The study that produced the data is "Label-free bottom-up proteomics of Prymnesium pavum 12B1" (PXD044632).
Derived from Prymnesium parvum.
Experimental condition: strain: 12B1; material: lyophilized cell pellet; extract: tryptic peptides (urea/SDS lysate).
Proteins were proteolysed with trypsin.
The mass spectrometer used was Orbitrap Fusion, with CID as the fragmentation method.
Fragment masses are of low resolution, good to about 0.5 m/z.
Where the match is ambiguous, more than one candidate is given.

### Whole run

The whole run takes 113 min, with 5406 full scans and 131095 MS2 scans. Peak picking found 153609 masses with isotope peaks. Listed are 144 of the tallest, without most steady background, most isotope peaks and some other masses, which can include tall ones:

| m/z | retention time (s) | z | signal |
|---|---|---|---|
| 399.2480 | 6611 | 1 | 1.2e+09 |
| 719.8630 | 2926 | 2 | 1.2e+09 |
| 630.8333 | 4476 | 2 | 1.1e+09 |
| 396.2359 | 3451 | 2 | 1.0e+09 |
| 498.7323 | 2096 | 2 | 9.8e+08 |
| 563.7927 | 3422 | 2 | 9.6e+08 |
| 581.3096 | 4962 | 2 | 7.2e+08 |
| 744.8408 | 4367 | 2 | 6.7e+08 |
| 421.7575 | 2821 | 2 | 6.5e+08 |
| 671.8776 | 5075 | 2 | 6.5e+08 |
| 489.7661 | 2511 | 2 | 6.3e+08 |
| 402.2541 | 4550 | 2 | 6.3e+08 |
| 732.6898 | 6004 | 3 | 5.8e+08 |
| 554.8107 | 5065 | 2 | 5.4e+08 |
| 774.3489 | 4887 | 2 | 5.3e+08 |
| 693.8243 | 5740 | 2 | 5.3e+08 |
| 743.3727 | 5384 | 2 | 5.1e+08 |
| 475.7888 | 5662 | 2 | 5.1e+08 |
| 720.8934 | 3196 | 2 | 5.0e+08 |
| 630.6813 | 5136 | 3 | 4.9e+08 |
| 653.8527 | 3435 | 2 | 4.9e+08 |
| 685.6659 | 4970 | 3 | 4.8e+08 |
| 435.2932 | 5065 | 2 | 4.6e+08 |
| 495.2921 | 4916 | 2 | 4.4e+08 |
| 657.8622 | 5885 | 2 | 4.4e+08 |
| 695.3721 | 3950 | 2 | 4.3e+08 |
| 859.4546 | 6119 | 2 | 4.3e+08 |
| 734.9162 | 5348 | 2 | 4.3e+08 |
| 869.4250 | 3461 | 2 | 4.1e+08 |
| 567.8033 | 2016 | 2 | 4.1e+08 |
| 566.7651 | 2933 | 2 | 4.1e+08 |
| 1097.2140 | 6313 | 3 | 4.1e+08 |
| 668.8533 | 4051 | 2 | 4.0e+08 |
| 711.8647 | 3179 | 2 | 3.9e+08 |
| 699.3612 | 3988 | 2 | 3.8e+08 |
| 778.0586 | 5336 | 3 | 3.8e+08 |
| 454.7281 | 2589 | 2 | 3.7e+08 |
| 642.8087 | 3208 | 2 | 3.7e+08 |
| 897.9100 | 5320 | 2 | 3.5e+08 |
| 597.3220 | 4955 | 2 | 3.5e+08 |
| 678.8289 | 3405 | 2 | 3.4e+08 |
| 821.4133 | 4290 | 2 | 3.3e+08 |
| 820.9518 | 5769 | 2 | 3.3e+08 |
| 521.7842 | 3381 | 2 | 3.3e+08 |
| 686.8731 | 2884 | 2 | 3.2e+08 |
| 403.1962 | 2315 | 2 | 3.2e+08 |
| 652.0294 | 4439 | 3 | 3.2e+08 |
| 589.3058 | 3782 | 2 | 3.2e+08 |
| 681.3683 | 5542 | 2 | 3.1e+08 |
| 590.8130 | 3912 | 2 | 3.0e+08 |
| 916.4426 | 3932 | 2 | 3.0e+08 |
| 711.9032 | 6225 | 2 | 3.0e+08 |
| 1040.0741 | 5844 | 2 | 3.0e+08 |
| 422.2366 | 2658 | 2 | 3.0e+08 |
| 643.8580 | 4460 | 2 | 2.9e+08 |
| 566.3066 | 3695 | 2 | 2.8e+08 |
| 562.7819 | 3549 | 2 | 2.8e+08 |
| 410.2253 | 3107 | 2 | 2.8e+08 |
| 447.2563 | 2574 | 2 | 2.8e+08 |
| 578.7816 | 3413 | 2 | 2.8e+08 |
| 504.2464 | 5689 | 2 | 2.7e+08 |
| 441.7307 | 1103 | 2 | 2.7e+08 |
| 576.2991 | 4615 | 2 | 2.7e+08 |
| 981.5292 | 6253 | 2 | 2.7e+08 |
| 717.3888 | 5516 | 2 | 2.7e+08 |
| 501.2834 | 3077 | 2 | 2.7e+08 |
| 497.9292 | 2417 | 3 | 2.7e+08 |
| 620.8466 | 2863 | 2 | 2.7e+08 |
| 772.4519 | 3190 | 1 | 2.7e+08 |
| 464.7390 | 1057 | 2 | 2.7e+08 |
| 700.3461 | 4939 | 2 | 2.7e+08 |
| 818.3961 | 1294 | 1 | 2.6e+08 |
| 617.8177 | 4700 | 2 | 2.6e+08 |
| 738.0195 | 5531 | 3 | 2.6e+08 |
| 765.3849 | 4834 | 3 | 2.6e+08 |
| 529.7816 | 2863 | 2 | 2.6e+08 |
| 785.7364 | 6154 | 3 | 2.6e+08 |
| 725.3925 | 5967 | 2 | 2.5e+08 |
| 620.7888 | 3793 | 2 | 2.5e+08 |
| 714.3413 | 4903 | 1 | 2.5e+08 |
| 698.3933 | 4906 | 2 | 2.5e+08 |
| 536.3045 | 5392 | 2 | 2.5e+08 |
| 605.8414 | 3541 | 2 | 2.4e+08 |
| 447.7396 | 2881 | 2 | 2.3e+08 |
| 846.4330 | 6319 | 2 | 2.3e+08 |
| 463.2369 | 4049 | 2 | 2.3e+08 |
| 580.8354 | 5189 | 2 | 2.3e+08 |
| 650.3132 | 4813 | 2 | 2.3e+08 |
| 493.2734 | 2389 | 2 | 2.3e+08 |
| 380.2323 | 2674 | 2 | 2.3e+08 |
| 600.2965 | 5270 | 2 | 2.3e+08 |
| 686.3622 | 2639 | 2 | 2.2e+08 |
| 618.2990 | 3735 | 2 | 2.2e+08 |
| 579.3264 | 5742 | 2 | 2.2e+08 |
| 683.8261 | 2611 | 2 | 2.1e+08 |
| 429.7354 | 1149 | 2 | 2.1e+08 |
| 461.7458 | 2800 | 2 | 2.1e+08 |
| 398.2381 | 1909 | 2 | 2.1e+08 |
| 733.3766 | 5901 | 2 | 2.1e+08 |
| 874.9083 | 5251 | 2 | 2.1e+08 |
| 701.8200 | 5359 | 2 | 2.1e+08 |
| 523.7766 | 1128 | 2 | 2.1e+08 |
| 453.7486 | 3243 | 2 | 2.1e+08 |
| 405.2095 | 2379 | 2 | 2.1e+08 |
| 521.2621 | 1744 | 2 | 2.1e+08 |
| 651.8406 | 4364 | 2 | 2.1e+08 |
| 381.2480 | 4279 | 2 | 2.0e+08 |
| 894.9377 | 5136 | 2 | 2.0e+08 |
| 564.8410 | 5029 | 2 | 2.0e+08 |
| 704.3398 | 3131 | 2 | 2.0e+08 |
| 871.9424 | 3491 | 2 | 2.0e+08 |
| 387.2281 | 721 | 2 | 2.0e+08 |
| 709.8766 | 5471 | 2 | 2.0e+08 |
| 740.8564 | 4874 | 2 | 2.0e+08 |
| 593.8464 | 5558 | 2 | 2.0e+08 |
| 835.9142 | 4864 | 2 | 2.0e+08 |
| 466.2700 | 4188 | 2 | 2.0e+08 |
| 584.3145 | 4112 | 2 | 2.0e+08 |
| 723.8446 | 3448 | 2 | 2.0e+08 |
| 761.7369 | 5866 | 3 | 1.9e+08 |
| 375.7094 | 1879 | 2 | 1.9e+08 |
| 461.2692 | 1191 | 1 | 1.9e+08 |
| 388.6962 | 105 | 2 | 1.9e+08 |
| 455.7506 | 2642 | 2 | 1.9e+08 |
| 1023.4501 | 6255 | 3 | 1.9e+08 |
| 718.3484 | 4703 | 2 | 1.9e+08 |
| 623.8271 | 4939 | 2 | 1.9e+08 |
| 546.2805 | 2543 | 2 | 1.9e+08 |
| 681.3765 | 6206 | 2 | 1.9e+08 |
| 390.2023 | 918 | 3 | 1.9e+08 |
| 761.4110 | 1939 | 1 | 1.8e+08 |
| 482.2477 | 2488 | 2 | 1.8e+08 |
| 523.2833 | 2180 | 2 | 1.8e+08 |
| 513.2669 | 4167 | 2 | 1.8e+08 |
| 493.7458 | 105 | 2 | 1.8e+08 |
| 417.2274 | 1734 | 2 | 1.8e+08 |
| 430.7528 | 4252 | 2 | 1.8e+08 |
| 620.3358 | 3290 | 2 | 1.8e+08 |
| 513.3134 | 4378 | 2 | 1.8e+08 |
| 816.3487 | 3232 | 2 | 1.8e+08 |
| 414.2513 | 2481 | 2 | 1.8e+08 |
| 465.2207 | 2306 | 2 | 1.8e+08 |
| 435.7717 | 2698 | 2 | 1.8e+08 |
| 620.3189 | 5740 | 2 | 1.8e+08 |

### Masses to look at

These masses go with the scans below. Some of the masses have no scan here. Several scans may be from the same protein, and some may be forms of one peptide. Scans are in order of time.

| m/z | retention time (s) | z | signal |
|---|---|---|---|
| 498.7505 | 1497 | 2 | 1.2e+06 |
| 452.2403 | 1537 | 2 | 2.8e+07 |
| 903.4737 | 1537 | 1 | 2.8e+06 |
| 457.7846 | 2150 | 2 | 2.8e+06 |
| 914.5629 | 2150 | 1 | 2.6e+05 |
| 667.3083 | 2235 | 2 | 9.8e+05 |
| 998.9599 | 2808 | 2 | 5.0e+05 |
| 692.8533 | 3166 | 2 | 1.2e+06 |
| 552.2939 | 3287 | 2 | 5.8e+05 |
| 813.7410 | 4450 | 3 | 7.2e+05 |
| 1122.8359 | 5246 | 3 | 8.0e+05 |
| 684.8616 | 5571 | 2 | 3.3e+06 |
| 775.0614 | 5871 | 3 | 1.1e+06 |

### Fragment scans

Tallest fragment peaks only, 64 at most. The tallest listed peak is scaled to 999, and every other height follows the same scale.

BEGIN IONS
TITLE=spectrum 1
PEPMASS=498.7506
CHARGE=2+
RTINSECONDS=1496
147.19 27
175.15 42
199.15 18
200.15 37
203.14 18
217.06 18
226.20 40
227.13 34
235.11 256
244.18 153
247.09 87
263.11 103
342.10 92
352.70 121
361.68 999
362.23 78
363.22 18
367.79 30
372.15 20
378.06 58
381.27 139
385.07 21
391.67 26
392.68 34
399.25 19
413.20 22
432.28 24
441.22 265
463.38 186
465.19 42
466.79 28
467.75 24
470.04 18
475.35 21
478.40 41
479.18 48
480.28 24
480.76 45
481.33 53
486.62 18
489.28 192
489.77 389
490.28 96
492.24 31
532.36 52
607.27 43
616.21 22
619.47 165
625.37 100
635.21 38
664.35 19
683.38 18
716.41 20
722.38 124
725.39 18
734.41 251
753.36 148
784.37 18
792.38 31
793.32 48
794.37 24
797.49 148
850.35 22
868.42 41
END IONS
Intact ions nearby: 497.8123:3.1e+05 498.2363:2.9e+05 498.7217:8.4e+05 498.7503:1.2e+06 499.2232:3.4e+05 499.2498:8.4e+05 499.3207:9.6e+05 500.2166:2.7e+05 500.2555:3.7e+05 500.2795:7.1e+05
Peaks accounted for: 489.77 = p-H2O++ | 441.22 = y8++ | 235.11 = a2 | 734.41 = y7 | 619.47 = y6 | 722.38 = b7 | 263.11 = b2 | 362.23 = y3 | 378.06 = b3 | 532.36 = y5 | 607.27 = a6 | 465.19 = b4 | 635.21 = b6 | 367.79 = y7++ | 147.19 = y1 | 850.35 = b8 | 475.35 = y4 | 716.41 = y7-H2O | 363.22 = y3 isotope
Peptide call: DFDSGISKK (0.99)
Source protein: NAD-dependent epimerase/dehydratase domain-containing protein (AB1Y20_012869, A0AB34IJV8)

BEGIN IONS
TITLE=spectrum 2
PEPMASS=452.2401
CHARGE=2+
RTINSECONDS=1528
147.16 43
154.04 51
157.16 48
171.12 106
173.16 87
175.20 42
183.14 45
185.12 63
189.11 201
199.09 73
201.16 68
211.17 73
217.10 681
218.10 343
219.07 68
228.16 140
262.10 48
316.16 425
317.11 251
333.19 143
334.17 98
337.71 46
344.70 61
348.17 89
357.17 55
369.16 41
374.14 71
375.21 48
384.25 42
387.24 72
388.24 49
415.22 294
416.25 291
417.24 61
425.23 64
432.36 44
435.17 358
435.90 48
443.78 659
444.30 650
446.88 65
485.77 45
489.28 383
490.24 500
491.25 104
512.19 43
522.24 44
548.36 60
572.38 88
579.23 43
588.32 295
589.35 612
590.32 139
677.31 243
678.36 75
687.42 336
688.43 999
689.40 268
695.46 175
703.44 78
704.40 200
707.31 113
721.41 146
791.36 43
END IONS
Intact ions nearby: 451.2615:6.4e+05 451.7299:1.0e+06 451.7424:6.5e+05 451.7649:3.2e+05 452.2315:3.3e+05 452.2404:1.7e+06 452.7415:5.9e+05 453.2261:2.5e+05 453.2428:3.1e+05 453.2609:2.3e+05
Peaks accounted for: 217.10 = y4++ | 489.28 = y5 | 415.22 = b4 | 590.32 = y6 | 572.38 = y6-H2O | 173.16 = a2 | 703.44 = y7 | 387.24 = a4 | 183.14 = b2-H2O | 432.36 = y4 | 147.16 = y1
Peptide call: [Acetyl]-GTLTGDVAK (0.99)
Source protein: Uncharacterized protein (AB1Y20_018870, A0AB34JQR5)

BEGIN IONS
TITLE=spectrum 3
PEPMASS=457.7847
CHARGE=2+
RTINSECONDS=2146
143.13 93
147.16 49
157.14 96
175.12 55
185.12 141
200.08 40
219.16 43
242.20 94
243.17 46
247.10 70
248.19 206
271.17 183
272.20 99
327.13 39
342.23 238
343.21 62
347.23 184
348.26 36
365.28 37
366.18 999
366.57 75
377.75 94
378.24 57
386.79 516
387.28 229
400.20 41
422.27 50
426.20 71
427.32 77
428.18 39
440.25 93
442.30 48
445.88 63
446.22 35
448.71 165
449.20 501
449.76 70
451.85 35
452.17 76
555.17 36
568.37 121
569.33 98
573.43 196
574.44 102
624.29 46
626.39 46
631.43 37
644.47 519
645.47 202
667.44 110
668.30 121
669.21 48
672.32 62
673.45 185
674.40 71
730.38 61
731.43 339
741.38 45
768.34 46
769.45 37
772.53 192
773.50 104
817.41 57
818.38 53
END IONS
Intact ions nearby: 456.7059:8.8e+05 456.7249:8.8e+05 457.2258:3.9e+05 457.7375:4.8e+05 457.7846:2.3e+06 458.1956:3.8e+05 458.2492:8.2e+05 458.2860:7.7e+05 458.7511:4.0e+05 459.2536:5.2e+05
Peaks accounted for: 644.47 = y6 | 386.79 = y7++ | 449.20 = p-H2O++ | 342.23 = b4 | 248.19 = y2 | 645.47 = y6 isotope | 573.43 = y5 | 772.53 = y7 | 347.23 = y3 | 271.17 = b3 | 568.37 = b6 | 667.44 = b7 | 773.50 = y7 isotope | 143.13 = b2 | 427.32 = a5 | 422.27 = y8++ | 147.16 = y1 | 442.30 = y4-H2O | 626.39 = y6-H2O
Peptide call: AAQAILVTK (0.99)
Source protein: Uncharacterized protein (AB1Y20_015871, A0AB34K264)

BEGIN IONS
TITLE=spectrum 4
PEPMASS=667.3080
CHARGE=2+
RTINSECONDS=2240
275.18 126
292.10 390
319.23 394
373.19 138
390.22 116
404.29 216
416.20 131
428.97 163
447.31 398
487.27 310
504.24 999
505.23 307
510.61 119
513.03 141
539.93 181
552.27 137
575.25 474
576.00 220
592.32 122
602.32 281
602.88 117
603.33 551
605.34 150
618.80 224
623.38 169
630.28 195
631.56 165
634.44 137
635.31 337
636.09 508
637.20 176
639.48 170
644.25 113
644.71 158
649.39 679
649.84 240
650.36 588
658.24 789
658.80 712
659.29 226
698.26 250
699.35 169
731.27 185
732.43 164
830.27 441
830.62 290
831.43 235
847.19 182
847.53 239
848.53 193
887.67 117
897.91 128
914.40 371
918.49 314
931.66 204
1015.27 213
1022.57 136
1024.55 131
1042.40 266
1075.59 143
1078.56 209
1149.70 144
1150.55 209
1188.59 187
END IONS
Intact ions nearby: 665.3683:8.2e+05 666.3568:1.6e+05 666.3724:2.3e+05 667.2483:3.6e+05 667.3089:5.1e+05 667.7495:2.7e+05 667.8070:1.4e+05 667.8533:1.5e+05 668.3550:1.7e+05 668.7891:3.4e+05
Peaks accounted for: 504.24 = y6 | 658.24 = p-H2O++ | 603.33 = y7 | 575.25 = y12++ | 447.31 = y5 | 319.23 = y3 | 918.49 = y10 | 487.27 = b5 | 505.23 = y6 isotope | 602.32 = b6 | 847.53 = y9 | 1078.56 = y11 | 731.27 = b7 | 539.93 = y11++ | 732.43 = y8 | 373.19 = y4-NH3 | 416.20 = b4 | 390.22 = y4
Peptide call: ALAC[Carbamidomethyl]ADEVGGAGSR (0.99)
Source protein: Amidase domain-containing protein (AB1Y20_003388, A0AB34JBQ0)

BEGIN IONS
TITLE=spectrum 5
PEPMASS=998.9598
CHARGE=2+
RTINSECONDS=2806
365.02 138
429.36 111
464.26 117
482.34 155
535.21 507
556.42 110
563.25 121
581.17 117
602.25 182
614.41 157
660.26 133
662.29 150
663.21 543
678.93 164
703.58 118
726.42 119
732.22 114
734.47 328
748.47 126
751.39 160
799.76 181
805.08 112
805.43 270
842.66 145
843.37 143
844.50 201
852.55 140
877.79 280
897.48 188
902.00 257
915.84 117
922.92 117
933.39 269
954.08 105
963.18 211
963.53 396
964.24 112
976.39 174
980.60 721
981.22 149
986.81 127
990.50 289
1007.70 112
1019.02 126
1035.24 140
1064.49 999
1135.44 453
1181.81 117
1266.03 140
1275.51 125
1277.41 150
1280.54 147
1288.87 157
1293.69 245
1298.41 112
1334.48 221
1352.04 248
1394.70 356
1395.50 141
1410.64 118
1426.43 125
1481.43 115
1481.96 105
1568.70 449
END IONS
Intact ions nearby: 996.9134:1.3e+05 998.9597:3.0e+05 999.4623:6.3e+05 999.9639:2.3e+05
Peaks accounted for: 1064.49 = y11 | 663.21 = y6 | 535.21 = y4 | 1135.44 = y12 | 1568.70 = y17 | 963.53 = y10 | 1394.70 = y15 | 734.47 = y7 | 805.43 = y8 | 933.39 = b10 | 1293.69 = y14 | 1334.48 = b15 | 844.50 = b9-H2O | 482.34 = y10++ | 1275.51 = y14-H2O | 464.26 = y3 | 1481.43 = y16 | 429.36 = b4
Peptide call: LESVSSTGTATGTAAGAAC[Carbamidomethyl]ER (0.99)
Source protein: Protein MON2 homolog (AB1Y20_007511, A0AB34IZ11)

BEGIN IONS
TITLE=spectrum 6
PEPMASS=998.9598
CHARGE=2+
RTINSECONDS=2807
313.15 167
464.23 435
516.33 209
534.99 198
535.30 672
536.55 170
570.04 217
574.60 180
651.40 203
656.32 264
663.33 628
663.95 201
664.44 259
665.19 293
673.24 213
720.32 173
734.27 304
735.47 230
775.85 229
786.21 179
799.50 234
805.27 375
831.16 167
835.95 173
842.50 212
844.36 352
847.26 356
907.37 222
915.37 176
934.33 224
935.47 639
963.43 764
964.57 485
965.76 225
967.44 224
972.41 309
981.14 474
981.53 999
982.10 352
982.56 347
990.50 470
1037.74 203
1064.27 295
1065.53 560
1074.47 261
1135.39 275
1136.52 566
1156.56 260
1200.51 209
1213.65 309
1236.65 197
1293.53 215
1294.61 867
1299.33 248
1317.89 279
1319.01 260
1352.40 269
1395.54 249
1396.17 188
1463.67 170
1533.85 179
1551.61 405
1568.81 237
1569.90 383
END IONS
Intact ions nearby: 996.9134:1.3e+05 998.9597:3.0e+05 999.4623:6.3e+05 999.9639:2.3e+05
Same precursor as scan 5 and at about the same time. Shared peaks include that scan's y6, y7, y8, y10, y11, y12, y14 and y17.
Peaks accounted for: 963.43 = y10 | 535.30 = y4 | 663.33 = y6 | 964.57 = y10 isotope | 464.23 = y3 | 805.27 = y8 | 844.36 = b9-H2O | 734.27 = y7 | 1064.27 = y11 | 1135.39 = y12 | 1568.81 = y17 | 1293.53 = y14 | 516.33 = b5 | 1236.65 = y13 | 1533.85 = b18 | 915.37 = b10-H2O | 1463.67 = y16-H2O
Peptide call: LESVSSTGTATGTAAGAAC[Carbamidomethyl]ER (0.99)
Source protein: Protein MON2 homolog (AB1Y20_007511, A0AB34IZ11)

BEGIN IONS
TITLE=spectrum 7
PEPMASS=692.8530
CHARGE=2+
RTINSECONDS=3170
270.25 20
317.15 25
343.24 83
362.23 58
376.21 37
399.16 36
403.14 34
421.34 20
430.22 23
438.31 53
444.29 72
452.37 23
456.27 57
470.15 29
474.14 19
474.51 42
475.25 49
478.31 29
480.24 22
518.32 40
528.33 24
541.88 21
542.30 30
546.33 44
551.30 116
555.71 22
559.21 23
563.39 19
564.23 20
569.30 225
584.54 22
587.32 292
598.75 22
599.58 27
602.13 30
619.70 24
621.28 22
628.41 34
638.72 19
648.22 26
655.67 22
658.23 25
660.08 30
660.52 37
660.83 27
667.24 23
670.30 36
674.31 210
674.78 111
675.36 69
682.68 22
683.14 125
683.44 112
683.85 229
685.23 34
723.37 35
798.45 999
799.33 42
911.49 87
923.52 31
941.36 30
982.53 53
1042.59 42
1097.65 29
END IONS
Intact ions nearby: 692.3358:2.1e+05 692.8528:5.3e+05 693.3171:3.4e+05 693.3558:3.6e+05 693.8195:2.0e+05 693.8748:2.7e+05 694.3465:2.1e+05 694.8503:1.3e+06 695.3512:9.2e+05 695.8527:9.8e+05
Peaks accounted for: 798.45 = y8 | 587.32 = b6 | 683.85 = p-H2O++ | 569.30 = b6-H2O | 683.44 = y7-H2O | 911.49 = y9 | 343.24 = y3 | 444.29 = y4 | 982.53 = y10 | 1042.59 = b11 | 799.33 = y8 isotope | 403.14 = b4 | 923.52 = b10-H2O | 1097.65 = y11 | 270.25 = b3-H2O
Peptide call: STVDALPADATPAR (0.99)
Source protein: Protein MON2 homolog (AB1Y20_007511, A0AB34IZ11)

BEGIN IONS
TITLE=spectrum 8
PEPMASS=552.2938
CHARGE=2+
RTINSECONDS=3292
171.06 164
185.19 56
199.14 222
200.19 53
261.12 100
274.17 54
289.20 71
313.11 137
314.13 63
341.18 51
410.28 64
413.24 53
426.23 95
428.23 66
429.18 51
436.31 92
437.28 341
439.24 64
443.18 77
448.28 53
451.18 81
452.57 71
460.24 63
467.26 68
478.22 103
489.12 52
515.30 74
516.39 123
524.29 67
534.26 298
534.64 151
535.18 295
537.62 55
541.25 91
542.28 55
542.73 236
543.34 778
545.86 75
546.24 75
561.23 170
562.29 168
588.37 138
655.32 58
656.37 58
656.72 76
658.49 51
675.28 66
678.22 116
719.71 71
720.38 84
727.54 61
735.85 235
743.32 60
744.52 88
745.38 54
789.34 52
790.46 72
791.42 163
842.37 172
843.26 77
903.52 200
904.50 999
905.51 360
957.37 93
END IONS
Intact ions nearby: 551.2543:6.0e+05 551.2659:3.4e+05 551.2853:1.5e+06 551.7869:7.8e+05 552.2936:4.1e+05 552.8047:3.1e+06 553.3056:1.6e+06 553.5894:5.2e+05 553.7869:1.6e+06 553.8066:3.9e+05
Peaks accounted for: 543.34 = p-H2O++ | 791.42 = y7 | 313.11 = b3 | 678.22 = y6 | 478.22 = y4 | 426.23 = b4 | 451.18 = y8-H2O++ | 185.19 = b2
Peptide call: LAQLEATMAR (0.80)
Source protein: WW domain-binding protein 4 (AB1Y20_005571, A0AB34J6T6), if the peptide is right

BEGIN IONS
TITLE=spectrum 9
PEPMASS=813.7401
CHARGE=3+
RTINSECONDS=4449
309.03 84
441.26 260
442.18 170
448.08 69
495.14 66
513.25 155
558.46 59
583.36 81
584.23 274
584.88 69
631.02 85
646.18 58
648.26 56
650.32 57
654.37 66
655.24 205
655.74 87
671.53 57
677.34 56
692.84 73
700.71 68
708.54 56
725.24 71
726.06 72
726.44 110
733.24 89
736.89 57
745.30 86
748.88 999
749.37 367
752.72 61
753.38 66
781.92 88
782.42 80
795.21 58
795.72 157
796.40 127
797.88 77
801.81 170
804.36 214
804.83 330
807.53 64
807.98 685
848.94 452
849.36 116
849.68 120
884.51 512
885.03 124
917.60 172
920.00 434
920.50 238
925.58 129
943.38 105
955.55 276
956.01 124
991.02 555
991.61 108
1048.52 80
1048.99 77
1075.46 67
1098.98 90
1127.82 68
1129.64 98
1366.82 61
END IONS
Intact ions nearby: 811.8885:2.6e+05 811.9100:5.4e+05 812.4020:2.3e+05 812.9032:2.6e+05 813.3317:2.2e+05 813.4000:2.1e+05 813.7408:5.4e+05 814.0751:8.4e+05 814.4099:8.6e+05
Peaks accounted for: 748.88 = y15++ | 807.98 = p-H2O+++ | 991.02 = y21++ | 884.51 = y18++ | 848.94 = y17++ | 920.00 = y19++ | 955.55 = y20++ | 584.23 = b7-NH3 or y18-H2O+++ | 441.26 = b5-H2O | 804.36 = y8 | 655.24 = b8-NH3 or y21-H2O+++ | 917.60 = y9 | 513.25 = b6-NH3 | 925.58 = b11-H2O | 796.40 = b10-H2O | 726.44 = b9-NH3 | 943.38 = b11 | 1129.64 = y11 | 1098.98 = y23++ | 733.24 = y23+++ or y7 | 583.36 = b7-H2O | 1048.52 = y22++ | 725.24 = b9-H2O | 700.71 = y14++ | 1127.82 = y24++ | 654.37 = b8-H2O
Peptide call: QGGTDAAAAAEPGGRPDLAALSVTSR (0.99)
Source protein: Protein MON2 homolog (AB1Y20_007511, A0AB34IZ11)

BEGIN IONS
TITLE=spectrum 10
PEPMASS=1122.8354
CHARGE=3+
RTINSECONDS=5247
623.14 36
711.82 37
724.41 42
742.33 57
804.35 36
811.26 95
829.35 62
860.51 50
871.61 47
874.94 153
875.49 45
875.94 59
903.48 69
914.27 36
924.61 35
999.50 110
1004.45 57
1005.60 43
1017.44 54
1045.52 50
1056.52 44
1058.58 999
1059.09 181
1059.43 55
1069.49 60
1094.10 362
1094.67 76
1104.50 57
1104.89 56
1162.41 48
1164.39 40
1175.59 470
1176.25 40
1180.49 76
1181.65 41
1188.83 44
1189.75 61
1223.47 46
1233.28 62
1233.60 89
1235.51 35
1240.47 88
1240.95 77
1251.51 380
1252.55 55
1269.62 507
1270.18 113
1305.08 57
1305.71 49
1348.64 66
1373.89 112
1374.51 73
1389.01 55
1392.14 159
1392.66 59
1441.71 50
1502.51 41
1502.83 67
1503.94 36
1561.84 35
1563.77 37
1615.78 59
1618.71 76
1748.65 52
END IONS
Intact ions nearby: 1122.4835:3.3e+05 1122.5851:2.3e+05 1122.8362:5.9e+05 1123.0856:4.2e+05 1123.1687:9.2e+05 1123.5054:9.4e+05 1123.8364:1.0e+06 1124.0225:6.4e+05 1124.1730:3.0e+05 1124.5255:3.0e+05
Peaks accounted for: 1058.58 = y19++ | 1269.62 = y23++ | 1175.59 = y21++ | 1251.51 = b12 | 1094.10 = y20++ or y30+++ | 1392.14 = y26++ | 999.50 = b10-H2O | 811.26 = b8-H2O | 1233.60 = b12-H2O | 1240.95 = y22++ | 1180.49 = b11 | 829.35 = b8 | 1305.08 = y24++ | 1252.55 = b12 isotope | 1017.44 = b10 | 1441.71 = y27++ | 1162.41 = b11-H2O | 1181.65 = b11 isotope
Peptide call: SYAYVSSAGMYAPPSDAIIGETC[Carbamidomethyl]DC[Carbamidomethyl]KPTAQR (0.90)
Source protein: NAD-dependent epimerase/dehydratase domain-containing protein (AB1Y20_012869, A0AB34IJV8)

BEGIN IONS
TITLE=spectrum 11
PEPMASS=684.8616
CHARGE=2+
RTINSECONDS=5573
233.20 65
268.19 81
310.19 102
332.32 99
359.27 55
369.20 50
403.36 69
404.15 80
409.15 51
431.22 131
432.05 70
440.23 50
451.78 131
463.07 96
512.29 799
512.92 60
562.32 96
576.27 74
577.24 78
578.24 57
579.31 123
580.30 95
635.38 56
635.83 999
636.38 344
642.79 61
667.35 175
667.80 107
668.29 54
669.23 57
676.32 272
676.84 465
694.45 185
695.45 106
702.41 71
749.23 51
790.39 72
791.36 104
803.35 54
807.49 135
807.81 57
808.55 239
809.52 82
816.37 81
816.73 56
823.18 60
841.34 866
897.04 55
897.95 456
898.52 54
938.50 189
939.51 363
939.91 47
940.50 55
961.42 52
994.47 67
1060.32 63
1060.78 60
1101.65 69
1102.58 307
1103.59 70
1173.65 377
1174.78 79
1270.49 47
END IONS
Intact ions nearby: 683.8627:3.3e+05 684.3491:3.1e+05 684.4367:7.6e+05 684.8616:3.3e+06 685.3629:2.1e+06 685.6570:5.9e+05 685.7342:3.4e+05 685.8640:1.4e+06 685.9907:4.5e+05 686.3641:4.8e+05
Peaks accounted for: 676.84 = p-NH3++ | 938.50 = y8 | 694.45 = y6 | 807.49 = y7 | 431.22 = b4 | 579.31 = y5 | 695.45 = y6 isotope | 310.19 = y2 | 562.32 = b5 | 268.19 = b3 | 404.15 = y7++ | 790.39 = b7 | 403.36 = a4 | 1101.65 = y9 | 635.38 = y11++ | 409.15 = y3
Peptide call: VPAYMIDGLVYK (0.90)
Source protein: Uncharacterized protein (AB1Y20_015871, A0AB34K264)

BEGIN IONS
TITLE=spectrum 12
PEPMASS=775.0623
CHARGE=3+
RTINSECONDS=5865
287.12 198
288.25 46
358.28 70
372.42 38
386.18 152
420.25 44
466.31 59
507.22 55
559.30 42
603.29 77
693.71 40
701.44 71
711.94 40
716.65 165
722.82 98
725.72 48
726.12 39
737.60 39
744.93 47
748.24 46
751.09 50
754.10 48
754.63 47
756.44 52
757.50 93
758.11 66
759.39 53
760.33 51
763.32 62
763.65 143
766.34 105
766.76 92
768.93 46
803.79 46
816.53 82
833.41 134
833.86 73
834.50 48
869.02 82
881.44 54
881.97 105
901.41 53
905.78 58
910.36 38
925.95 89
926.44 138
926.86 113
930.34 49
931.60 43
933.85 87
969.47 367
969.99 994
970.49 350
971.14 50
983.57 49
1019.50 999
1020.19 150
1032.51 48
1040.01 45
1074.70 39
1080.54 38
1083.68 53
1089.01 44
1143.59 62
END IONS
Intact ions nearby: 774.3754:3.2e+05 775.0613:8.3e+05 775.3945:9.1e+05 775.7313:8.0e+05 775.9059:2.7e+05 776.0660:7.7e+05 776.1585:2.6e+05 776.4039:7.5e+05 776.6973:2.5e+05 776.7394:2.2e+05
Peaks accounted for: 1019.50 = y18++ | 969.99 = y17++ | 287.12 = b3 | 386.18 = b4 | 926.44 = y16++ | 833.41 = y14++ | 926.86 = b17++ | 722.82 = y19+++ | 901.41 = b9 | 1089.01 = b20++ | 559.30 = b11++ | 711.94 = y12++ | 372.42 = y3
Peptide call: TGQVSDAELDTYQALM[Oxidation]LVKPK (0.90)
Source protein: 50S ribosomal protein L35 (AB1Y20_005296, A0AB34J5F9)

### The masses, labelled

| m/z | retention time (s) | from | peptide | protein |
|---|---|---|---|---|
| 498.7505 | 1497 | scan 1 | DFDSGISKK | NAD-dependent epimerase/dehydratase domain-containing protein (A0AB34IJV8) |
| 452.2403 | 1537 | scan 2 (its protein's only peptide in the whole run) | [Acetyl]-GTLTGDVAK | Uncharacterized protein (A0AB34JQR5) (rests on one peptide) |
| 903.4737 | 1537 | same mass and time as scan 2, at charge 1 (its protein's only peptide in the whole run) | [Acetyl]-GTLTGDVAK | Uncharacterized protein (A0AB34JQR5) (rests on one peptide) |
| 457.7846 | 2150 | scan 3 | AAQAILVTK | Uncharacterized protein (A0AB34K264) |
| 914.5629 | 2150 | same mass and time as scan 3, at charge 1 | AAQAILVTK | Uncharacterized protein (A0AB34K264) |
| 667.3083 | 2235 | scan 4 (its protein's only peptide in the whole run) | ALAC[Carbamidomethyl]ADEVGGAGSR | Amidase domain-containing protein (A0AB34JBQ0) (rests on one peptide) |
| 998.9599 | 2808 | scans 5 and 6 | LESVSSTGTATGTAAGAAC[Carbamidomethyl]ER | Protein MON2 homolog (A0AB34IZ11) |
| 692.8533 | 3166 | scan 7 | STVDALPADATPAR | Protein MON2 homolog (A0AB34IZ11) |
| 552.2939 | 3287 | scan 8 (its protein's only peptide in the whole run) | LAQLEATMAR (uncertain) | WW domain-binding protein 4 (A0AB34J6T6), if the peptide is right (rests on one peptide) |
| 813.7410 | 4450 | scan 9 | QGGTDAAAAAEPGGRPDLAALSVTSR | Protein MON2 homolog (A0AB34IZ11) |
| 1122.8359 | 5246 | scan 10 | SYAYVSSAGMYAPPSDAIIGETC[Carbamidomethyl]DC[Carbamidomethyl]KPTAQR | NAD-dependent epimerase/dehydratase domain-containing protein (A0AB34IJV8) |
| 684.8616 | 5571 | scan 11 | VPAYMIDGLVYK | Uncharacterized protein (A0AB34K264) |
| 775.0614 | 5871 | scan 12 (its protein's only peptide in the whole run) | TGQVSDAELDTYQALM[Oxidation]LVKPK | 50S ribosomal protein L35 (A0AB34J5F9) (rests on one peptide) |

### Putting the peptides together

- Scans 1 and 10: 2 peptides of NAD-dependent epimerase/dehydratase domain-containing protein (AB1Y20_012869, A0AB34IJV8). These scans cover residues 137-167 and 281-289 of its 353 residues.
- Scans 3 and 11: 2 peptides of Uncharacterized protein (AB1Y20_015871, A0AB34K264). These scans cover residues 211-219 and 227-238 of its 335 residues.
- Scans 5, 6, 7 and 9: 3 peptides of Protein MON2 homolog (AB1Y20_007511, A0AB34IZ11). These scans cover residues 196-209, 345-370 and 1308-1328 of its 1822 residues.